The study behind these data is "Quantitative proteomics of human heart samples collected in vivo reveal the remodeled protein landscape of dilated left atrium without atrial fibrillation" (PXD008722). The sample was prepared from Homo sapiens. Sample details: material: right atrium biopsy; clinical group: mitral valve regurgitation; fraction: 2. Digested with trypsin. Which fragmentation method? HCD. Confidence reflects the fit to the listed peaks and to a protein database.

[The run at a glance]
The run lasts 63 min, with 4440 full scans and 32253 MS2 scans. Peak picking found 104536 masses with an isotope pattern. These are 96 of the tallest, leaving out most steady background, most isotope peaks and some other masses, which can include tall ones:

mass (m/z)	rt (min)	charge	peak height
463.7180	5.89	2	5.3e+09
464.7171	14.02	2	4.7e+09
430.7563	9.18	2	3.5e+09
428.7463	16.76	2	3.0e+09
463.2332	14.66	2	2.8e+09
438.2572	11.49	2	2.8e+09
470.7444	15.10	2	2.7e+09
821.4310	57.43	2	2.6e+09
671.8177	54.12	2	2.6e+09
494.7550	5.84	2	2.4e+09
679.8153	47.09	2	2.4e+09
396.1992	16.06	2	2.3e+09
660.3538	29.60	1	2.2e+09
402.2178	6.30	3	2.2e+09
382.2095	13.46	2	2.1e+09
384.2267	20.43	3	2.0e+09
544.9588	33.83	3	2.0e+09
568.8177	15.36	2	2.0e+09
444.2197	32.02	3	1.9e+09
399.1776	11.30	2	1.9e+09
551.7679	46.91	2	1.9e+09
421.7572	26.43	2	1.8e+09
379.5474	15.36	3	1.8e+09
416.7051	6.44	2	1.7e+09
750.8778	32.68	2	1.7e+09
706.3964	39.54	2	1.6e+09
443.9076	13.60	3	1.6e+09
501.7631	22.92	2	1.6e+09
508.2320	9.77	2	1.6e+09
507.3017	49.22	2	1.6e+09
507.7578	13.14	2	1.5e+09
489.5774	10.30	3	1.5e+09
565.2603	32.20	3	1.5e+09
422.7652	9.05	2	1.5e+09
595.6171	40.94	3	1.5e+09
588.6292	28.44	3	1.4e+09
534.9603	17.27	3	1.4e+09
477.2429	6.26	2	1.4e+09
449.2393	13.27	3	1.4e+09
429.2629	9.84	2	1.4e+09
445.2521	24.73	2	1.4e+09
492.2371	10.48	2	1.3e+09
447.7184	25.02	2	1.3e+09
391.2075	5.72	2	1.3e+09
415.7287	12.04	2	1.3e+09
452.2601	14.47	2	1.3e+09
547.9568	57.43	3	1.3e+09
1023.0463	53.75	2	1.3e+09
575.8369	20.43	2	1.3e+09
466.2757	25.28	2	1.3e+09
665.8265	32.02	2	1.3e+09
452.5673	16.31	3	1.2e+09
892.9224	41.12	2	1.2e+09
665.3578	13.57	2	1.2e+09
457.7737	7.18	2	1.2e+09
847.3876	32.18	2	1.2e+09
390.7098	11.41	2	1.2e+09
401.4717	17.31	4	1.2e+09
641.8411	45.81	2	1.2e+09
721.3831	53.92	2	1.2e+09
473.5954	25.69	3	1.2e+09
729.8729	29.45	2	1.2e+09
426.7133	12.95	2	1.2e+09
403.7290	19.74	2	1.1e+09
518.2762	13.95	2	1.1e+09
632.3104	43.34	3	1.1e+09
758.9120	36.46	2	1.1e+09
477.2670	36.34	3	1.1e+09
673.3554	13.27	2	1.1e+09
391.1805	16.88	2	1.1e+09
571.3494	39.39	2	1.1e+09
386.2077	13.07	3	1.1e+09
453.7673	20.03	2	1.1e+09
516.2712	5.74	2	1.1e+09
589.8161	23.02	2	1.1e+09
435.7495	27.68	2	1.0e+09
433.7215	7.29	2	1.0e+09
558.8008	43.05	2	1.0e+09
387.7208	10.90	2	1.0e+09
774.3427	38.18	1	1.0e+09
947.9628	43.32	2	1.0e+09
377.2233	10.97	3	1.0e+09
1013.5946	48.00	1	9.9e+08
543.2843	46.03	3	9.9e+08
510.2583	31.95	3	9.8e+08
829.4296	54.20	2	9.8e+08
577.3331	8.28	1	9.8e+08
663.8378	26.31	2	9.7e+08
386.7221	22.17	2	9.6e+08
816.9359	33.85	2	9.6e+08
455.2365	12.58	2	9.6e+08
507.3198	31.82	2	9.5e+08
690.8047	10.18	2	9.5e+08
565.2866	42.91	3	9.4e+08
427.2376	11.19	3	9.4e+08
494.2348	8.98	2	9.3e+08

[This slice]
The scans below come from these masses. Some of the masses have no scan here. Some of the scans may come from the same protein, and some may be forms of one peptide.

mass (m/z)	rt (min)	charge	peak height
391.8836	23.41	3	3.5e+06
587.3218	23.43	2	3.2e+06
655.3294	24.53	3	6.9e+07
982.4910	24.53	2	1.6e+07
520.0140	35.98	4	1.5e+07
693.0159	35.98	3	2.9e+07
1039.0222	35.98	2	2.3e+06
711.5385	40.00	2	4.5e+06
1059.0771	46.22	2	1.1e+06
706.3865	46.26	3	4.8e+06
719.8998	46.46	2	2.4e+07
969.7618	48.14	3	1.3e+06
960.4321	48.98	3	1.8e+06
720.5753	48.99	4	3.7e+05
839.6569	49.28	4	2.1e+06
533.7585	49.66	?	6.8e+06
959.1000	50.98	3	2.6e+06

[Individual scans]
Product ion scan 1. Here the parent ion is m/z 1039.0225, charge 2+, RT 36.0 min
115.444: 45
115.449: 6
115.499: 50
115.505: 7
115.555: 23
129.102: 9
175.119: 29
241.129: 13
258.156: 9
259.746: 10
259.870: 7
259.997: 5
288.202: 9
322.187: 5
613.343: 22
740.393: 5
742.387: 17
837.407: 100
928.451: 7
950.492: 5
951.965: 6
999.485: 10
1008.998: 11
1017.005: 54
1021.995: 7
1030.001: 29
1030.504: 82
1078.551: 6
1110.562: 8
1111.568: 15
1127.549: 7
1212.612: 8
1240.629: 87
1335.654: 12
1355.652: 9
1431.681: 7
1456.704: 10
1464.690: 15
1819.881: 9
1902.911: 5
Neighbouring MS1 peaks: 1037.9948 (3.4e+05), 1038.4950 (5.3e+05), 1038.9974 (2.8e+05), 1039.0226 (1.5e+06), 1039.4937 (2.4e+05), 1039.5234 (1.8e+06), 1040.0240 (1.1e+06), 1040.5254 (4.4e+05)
Sequence: TRYTVTDLQAGEEYKFR
How sure: secure
Peak labels:
* 837.407 = b7
* 1240.629 = y10
* 1030.504 = prec-NH3^2+
* 175.119 = y1
* 613.343 = y4
* 742.387 = y5
* 1464.690 = b13
* 241.129 = b2-NH3
* 1335.654 = b12
* 1456.704 = y12
* 999.485 = y8
* 258.156 = b2
* 1355.652 = y11
* 1819.881 = y15
* 928.451 = y7
* 1127.549 = y9
* 1078.551 = b9
* 951.965 = b16^2+
* 1902.911 = b16
* 322.187 = y2
* 950.492 = b8

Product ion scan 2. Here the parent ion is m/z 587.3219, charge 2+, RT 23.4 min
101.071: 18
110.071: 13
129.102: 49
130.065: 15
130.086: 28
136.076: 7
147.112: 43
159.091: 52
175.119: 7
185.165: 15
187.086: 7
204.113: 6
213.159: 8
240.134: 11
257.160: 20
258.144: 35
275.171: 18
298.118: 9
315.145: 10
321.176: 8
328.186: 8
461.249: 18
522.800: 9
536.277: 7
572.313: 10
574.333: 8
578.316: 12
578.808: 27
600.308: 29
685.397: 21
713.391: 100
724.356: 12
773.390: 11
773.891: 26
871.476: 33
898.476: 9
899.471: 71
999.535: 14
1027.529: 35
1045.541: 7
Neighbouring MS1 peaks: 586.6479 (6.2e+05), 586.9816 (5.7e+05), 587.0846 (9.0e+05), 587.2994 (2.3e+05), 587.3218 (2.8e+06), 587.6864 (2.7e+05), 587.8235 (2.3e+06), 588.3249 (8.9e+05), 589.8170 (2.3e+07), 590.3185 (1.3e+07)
Sequence: ERNSILWQK
How sure: secure
Peak labels:
* 713.391 = b6
* 899.471 = b7
* 159.091 = imm. W
* 129.102 = y1-H2O
* 147.112 = y1
* 1027.529 = b8
* 258.144 = y2-NH3
* 871.476 = a7
* 600.308 = b5
* 130.086 = y1-NH3
* 578.808 = prec-NH3^2+
* 685.397 = a6
* 257.160 = y2-H2O
* 275.171 = y2
* 101.071 = imm. Q
* 461.249 = y3
* 999.535 = a8
* 578.316 = prec-H2O^2+
* 572.313 = a5
* 315.145 = int. WQ
* 522.800 = y8^2+
* 574.333 = y4

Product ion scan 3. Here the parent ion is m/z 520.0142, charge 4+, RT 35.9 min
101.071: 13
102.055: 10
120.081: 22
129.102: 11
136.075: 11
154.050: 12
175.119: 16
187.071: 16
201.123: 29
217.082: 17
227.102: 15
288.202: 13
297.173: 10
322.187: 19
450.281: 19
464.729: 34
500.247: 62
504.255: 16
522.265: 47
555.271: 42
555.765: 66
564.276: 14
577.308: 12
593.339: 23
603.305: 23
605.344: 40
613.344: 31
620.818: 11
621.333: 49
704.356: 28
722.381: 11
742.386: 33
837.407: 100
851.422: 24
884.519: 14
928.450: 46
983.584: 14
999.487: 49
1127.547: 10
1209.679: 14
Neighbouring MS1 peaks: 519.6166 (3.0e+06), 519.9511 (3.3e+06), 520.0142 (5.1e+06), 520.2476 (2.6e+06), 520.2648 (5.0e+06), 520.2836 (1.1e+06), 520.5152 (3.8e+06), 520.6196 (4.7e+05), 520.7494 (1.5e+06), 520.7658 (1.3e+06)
The same neutral mass as scan 1, at another charge and at about the same time. Shared peaks include scan 1's b7, y1, y2, y4, y5, y7, y8 and y9.
Sequence: TRYTVTDLQAGEEYKFR
How sure: secure
Peak labels:
* 837.407 = b7
* 555.765 = y9-NH3^2+
* 500.247 = y8^2+
* 999.487 = y8
* 621.333 = b5
* 522.265 = b4
* 928.450 = y7
* 555.271 = y9-H2O^2+
* 464.729 = y7^2+
* 742.386 = y5
* 613.344 = y4
* 201.123 = int. TV
* 593.339 = a5
* 120.081 = imm. F
* 450.281 = y3
* 322.187 = y2
* 217.082 = int. TD
* 504.255 = b4-H2O
* 175.119 = y1
* 187.071 = int. GE
* 564.276 = y9^2+
* 101.071 = imm. Q
* 136.075 = imm. Y
* 620.818 = y10^2+
* 722.381 = b6
* 1127.547 = y9
* 102.055 = imm. E

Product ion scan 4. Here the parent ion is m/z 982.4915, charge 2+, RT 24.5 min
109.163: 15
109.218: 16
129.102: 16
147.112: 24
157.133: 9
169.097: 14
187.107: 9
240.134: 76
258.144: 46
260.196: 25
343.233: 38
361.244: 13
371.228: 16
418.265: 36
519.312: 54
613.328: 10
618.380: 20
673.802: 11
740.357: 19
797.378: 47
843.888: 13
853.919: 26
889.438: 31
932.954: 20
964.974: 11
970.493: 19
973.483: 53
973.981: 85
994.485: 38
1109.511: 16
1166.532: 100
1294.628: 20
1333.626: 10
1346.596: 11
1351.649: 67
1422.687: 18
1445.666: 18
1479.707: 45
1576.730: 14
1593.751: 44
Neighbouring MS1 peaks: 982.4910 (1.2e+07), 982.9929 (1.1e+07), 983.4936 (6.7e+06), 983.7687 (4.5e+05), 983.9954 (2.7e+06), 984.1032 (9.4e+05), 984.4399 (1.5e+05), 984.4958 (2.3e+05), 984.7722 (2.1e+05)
Sequence: VSAINGAGKGDSC(cam)EVTGTIK
How sure: secure
Peak labels:
* 1166.532 = y11
* 973.981 = prec-NH3^2+
* 240.134 = b3-H2O
* 1351.649 = y13
* 519.312 = y5
* 973.483 = prec-H2O^2+
* 797.378 = y16^2+
* 258.144 = b3
* 1479.707 = y15
* 1593.751 = y16
* 343.233 = y3-H2O
* 994.485 = y9
* 418.265 = y4
* 889.438 = y18^2+
* 853.919 = y17^2+
* 260.196 = y2
* 147.112 = y1
* 1294.628 = y12
* 618.380 = y6
* 932.954 = y19^2+
* 970.493 = b11
* 740.357 = y15^2+
* 1422.687 = y14
* 1445.666 = b15
* 129.102 = y1-H2O
* 1109.511 = y10
* 371.228 = b4
* 1576.730 = y16-NH3
* 169.097 = b2-H2O
* 361.244 = y3
* 843.888 = b18-H2O^2+
* 1346.596 = b14
* 673.802 = b14^2+
* 1333.626 = y13-H2O
* 613.328 = b7
* 187.107 = b2

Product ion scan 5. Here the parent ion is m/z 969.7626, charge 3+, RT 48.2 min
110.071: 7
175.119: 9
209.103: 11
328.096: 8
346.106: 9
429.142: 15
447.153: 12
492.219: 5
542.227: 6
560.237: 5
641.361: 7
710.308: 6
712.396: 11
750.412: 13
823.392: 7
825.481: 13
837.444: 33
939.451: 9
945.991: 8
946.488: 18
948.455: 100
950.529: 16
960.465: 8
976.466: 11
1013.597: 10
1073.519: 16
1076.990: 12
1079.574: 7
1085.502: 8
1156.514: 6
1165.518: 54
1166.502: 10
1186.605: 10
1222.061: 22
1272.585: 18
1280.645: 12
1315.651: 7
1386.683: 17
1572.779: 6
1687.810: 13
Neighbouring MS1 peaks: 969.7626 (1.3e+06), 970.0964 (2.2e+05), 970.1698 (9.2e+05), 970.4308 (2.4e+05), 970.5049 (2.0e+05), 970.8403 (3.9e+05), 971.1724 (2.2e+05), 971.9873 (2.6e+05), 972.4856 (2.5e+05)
Sequence: ESM(ox)TLC(cam)W(diox)SRPESDGGSEISGYIIER
How sure: uncertain
Peak labels:
* 1165.518 = y20^2+
* 837.444 = y7
* 1222.061 = y21^2+
* 1272.585 = y22^2+
* 950.529 = y8
* 750.412 = y6
* 1280.645 = y12
* 1076.990 = y19-NH3^2+
* 447.153 = b4-H2O
* 976.466 = y18^2+
* 346.106 = b3-H2O
* 175.119 = y1
* 1085.502 = y19^2+
* 1079.574 = y9
* 1156.514 = y20-H2O^2+
* 560.237 = b5-H2O

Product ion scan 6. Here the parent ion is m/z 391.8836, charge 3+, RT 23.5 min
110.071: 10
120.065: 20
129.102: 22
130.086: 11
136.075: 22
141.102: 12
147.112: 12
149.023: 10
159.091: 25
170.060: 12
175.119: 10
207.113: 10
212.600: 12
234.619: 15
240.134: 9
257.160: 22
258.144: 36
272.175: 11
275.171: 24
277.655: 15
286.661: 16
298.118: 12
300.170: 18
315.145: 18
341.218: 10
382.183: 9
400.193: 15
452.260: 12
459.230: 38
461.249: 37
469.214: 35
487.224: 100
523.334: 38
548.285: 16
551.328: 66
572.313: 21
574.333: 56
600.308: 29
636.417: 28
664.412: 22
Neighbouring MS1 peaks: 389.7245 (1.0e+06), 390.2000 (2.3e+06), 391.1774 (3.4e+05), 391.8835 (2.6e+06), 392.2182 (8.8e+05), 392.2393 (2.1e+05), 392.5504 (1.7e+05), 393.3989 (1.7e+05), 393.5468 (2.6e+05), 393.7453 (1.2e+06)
Same neutral mass as scan 2, at another charge and at about the same time. The peaks in common include that scan's b5, y1, y2, y3 and y4.
Sequence: ERNSILWQK
How sure: secure
Peak labels:
* 487.224 = b4
* 574.333 = y4
* 459.230 = a4
* 461.249 = y3
* 258.144 = y2-NH3
* 469.214 = b4-H2O
* 600.308 = b5
* 159.091 = imm. W
* 275.171 = y2
* 257.160 = y2-H2O
* 129.102 = y1-H2O
* 572.313 = a5
* 315.145 = int. WQ
* 300.170 = int. LW
* 400.193 = b3
* 147.112 = y1
* 272.175 = int. LW-CO
* 130.086 = y1-NH3
* 382.183 = b3-H2O

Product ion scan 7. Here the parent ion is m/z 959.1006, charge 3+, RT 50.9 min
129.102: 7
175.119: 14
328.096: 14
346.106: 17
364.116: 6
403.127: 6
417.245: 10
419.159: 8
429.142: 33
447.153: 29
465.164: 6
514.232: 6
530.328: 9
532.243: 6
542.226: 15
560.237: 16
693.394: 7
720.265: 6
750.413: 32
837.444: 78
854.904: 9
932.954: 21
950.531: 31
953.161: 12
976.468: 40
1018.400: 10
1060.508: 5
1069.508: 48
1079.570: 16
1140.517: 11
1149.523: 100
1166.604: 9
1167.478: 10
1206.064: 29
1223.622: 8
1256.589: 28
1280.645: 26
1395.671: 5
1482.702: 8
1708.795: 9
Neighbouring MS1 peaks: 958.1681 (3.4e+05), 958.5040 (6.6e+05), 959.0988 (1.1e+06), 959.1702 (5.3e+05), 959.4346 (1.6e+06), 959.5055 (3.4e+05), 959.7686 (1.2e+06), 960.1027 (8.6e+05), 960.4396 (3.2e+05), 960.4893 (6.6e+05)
Sequence: ESM(ox)TLC(cam)WSRPESDGGSEISGYIIER
How sure: secure
Peak labels:
* 1149.523 = y20^2+
* 837.444 = y7
* 1069.508 = y19^2+
* 976.468 = y18^2+
* 750.413 = y6
* 950.531 = y8
* 1206.064 = y21^2+
* 447.153 = b4-H2O
* 1256.589 = y22^2+
* 1280.645 = y12
* 932.954 = y17^2+
* 346.106 = b3-H2O
* 1079.570 = y9
* 560.237 = b5-H2O
* 175.119 = y1
* 1140.517 = y20-H2O^2+
* 417.245 = y3
* 530.328 = y4
* 854.904 = y16^2+
* 1166.604 = y10
* 1708.795 = y16
* 1482.702 = y14
* 1223.622 = y11
* 693.394 = y5
* 364.116 = b3
* 465.164 = b4
* 720.265 = b6-H2O
* 1395.671 = y13
* 1060.508 = y19-H2O^2+

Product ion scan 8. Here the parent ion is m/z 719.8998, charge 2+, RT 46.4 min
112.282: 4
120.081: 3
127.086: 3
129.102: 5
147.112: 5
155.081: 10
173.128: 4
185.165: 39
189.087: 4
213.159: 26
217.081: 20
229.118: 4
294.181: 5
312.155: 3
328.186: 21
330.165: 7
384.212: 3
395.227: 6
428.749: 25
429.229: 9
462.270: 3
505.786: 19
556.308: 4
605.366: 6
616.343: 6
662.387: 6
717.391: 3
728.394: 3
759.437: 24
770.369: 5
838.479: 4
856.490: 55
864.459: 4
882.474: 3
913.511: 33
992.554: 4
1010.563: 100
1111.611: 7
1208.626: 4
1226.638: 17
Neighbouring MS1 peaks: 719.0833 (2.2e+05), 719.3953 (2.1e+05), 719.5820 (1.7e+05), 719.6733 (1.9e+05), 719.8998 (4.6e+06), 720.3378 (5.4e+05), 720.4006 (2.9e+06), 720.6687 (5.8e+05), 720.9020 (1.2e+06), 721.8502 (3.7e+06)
Sequence: VLDTPGPPGPITFK
How sure: secure
Peak labels:
* 1010.563 = y10
* 856.490 = y8
* 185.165 = a2
* 913.511 = y9
* 213.159 = b2
* 428.749 = y8^2+
* 759.437 = y7
* 328.186 = b3
* 217.081 = int. DT
* 505.786 = y10^2+
* 1226.638 = y12
* 155.081 = int. PG
* 429.229 = b4
* 1111.611 = y11
* 330.165 = int. LDT
* 662.387 = y6
* 605.366 = y5
* 395.227 = y3
* 129.102 = y1-H2O
* 294.181 = y2
* 147.112 = y1
* 189.087 = int. DT-CO
* 556.308 = y11^2+
* 838.479 = y8-H2O
* 229.118 = int. LD
* 992.554 = y10-H2O
* 1208.626 = y12-H2O
* 127.086 = int. PG-CO
* 120.081 = imm. F
* 312.155 = int. LDT-H2O
* 462.270 = int. PPGPI

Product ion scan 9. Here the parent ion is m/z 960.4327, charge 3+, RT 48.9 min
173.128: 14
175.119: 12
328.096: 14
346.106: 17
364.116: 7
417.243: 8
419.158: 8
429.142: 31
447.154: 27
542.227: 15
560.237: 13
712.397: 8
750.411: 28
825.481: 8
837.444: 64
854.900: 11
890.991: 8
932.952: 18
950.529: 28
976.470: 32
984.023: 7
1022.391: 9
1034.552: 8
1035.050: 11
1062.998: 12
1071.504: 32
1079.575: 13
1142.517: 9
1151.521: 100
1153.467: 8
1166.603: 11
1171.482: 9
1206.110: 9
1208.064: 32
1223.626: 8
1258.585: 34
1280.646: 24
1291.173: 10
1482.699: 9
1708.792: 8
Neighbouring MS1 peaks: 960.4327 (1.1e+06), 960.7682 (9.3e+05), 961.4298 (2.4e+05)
Compared with scan 7, this peptide measures about 4.00 Da heavier. The peaks in common include that scan's y10, y11, y12, y14, y16, y16^2+, y17^2+ and y18^2+. Shifted by that mass, divided by the ion's charge: scan 7's y19^2+ to 1071.504, y20^2+ to 1151.521, y21^2+ to 1208.064, y22^2+ to 1258.585.
Sequence: ESM(ox)TLC(cam)W(kyn)SRPESDGGSEISGYIIER
How sure: probable
Peak labels:
* 1151.521 = y20^2+
* 837.444 = y7
* 1258.585 = y22^2+
* 976.470 = y18^2+
* 1071.504 = y19^2+
* 1208.064 = y21^2+
* 750.411 = y6
* 950.529 = y8
* 447.154 = b4-H2O
* 1280.646 = y12
* 932.952 = y17^2+
* 346.106 = b3-H2O
* 1079.575 = y9
* 560.237 = b5-H2O
* 175.119 = y1
* 1062.998 = y19-NH3^2+
* 854.900 = y16^2+
* 1166.603 = y10
* 1482.699 = y14
* 1171.482 = b9
* 1142.517 = y20-H2O^2+
* 1153.467 = b9-H2O
* 1708.792 = y16
* 417.243 = y3
* 1223.626 = y11
* 364.116 = b3

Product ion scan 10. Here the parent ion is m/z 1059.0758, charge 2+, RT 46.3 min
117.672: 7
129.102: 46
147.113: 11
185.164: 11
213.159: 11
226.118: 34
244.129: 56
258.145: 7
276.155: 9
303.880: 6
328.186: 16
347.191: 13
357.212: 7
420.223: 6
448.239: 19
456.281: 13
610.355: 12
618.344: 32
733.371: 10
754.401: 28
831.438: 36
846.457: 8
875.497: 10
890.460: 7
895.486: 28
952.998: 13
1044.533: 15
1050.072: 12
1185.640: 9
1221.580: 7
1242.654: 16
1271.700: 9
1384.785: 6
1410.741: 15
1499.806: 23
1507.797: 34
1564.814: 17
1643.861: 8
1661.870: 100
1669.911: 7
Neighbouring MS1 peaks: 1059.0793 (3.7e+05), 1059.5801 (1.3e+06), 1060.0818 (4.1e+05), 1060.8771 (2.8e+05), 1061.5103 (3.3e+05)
Sequence: VLDKPGPPAGPLEIN(deam)GLTAEK
How sure: secure
Peak labels:
* 1661.870 = y17
* 244.129 = int. DK
* 129.102 = y1-H2O
* 831.438 = y17^2+
* 1507.797 = y15
* 226.118 = int. PAG
* 618.344 = y6
* 754.401 = y15^2+
* 895.486 = y18^2+
* 1499.806 = b15
* 448.239 = y4
* 1564.814 = y16
* 1242.654 = y12
* 328.186 = b3
* 1410.741 = y14
* 456.281 = b4
* 952.998 = y19^2+
* 347.191 = y3
* 610.355 = b6
* 1050.072 = prec-H2O^2+
* 147.113 = y1
* 213.159 = b2
* 185.164 = a2
* 875.497 = b9
* 733.371 = y7
* 1185.640 = y11
* 276.155 = y2
* 1271.700 = b13
* 846.457 = y8
* 1643.861 = y17-H2O
* 357.212 = int. LDK
* 258.145 = y2-H2O
* 1669.911 = b17
* 420.223 = int. PGPPA
* 1384.785 = b14

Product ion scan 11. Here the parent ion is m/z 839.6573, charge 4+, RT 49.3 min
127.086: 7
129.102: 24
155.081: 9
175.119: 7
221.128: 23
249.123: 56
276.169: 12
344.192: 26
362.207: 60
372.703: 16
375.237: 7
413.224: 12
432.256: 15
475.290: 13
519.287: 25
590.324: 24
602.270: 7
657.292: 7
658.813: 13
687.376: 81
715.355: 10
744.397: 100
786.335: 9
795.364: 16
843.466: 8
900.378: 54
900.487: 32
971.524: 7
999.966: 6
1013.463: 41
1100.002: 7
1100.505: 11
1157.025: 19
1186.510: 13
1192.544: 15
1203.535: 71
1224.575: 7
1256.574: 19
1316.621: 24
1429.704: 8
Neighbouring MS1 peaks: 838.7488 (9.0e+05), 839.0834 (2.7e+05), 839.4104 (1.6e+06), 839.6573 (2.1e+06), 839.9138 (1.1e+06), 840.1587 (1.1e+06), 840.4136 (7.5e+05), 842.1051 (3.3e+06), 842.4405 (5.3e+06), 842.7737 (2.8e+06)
Sequence: FKVTGLTEGNEYEFHVM(ox)AENAAGVGPASGISR via the M+1 peak
How sure: probable
Peak labels:
* 744.397 = y8
* 687.376 = y7
* 900.487 = y10
* 344.192 = y7^2+
* 519.287 = y5
* 590.324 = y6
* 1256.574 = b23^2+
* 1157.025 = b20^2+
* 795.364 = b21^3+
* 372.703 = y8^2+
* 432.256 = y4
* 1192.544 = b21^2+
* 276.169 = b2
* 1100.505 = b19^2+ M+1
* 155.081 = int. GP
* 843.466 = y9
* 127.086 = int. GP-CO
* 175.119 = y1
* 375.237 = b3
* 971.524 = y11
* 1100.002 = b19^2+
* 999.966 = b17^2+

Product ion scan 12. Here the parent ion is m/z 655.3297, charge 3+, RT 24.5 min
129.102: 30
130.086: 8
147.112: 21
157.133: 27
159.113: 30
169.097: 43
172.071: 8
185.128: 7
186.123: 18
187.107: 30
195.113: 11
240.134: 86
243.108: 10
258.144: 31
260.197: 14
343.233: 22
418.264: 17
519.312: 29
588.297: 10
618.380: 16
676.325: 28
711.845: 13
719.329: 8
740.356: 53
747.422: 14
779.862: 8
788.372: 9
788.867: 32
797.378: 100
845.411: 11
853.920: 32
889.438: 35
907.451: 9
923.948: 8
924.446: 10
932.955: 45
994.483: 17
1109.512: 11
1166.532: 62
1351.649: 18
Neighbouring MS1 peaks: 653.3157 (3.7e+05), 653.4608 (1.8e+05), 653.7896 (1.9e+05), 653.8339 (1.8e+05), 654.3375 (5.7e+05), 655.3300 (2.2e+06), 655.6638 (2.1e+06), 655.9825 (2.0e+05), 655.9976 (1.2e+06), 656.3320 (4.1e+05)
The same neutral mass as scan 4, in a different charge state and at about the same time. Recurring here: scan 4's y10, y11, y13, y15^2+, y16^2+, y17^2+, y18^2+ and y19^2+.
Sequence: VSAINGAGKGDSC(cam)EVTGTIK
How sure: secure
Peak labels:
* 797.378 = y16^2+
* 240.134 = b3-H2O
* 1166.532 = y11
* 740.356 = y15^2+
* 932.955 = y19^2+
* 169.097 = b2-H2O
* 889.438 = y18^2+
* 853.920 = y17^2+
* 788.867 = y16-NH3^2+
* 258.144 = b3
* 129.102 = y1-H2O
* 159.113 = a2
* 187.107 = b2
* 519.312 = y5
* 676.325 = y13^2+
* 157.133 = int. AI-CO
* 343.233 = y3-H2O
* 147.112 = y1
* 186.123 = int. GK
* 1351.649 = y13
* 994.483 = y9
* 418.264 = y4
* 618.380 = y6
* 747.422 = y7
* 260.197 = y2
* 711.845 = y14^2+
* 1109.512 = y10
* 845.411 = y17-NH3^2+
* 243.108 = int. NGA
* 924.446 = y19-NH3^2+
* 788.372 = y16-H2O^2+
* 907.451 = y8
* 130.086 = y1-NH3
* 172.071 = int. NG
* 923.948 = y19-H2O^2+
* 185.128 = int. AI

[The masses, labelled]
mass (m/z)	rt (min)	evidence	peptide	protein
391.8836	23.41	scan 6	ERNSILWQK	TTN
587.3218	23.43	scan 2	ERNSILWQK	TTN
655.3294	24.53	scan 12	VSAINGAGKGDSC(cam)EVTGTIK	TTN
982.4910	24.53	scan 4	VSAINGAGKGDSC(cam)EVTGTIK	TTN
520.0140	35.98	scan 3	TRYTVTDLQAGEEYKFR	TTN
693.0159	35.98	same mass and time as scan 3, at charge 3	TRYTVTDLQAGEEYKFR	TTN
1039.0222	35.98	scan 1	TRYTVTDLQAGEEYKFR	TTN
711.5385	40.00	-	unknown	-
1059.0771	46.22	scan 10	VLDKPGPPAGPLEIN(deam)GLTAEK	TTN
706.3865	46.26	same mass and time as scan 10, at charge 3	VLDKPGPPAGPLEIN(deam)GLTAEK	TTN
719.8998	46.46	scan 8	VLDTPGPPGPITFK	TTN
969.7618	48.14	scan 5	ESM(ox)TLC(cam)W(diox)SRPESDGGSEISGYIIER (only a guess)	TTN, if the peptide is right
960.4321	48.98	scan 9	ESM(ox)TLC(cam)W(kyn)SRPESDGGSEISGYIIER	TTN
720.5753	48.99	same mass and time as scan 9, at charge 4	ESM(ox)TLC(cam)W(kyn)SRPESDGGSEISGYIIER	TTN
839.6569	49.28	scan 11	FKVTGLTEGNEYEFHVM(ox)AENAAGVGPASGISR via the M+1 peak	TTN
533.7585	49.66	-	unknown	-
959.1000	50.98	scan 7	ESM(ox)TLC(cam)WSRPESDGGSEISGYIIER	TTN

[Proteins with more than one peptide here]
- Scans 1, 2, 3, 4, 6, 7, 8, 9, 10, 11 and 12: 7 peptides of Titin (TTN, Q8WZ42). These scans cover residues 26806-26826, 26924-26948, 28724-28732, 29139-29170, 29238-29274 and 29372-29385 of its 34350 residues. Scan 5 may belong here too.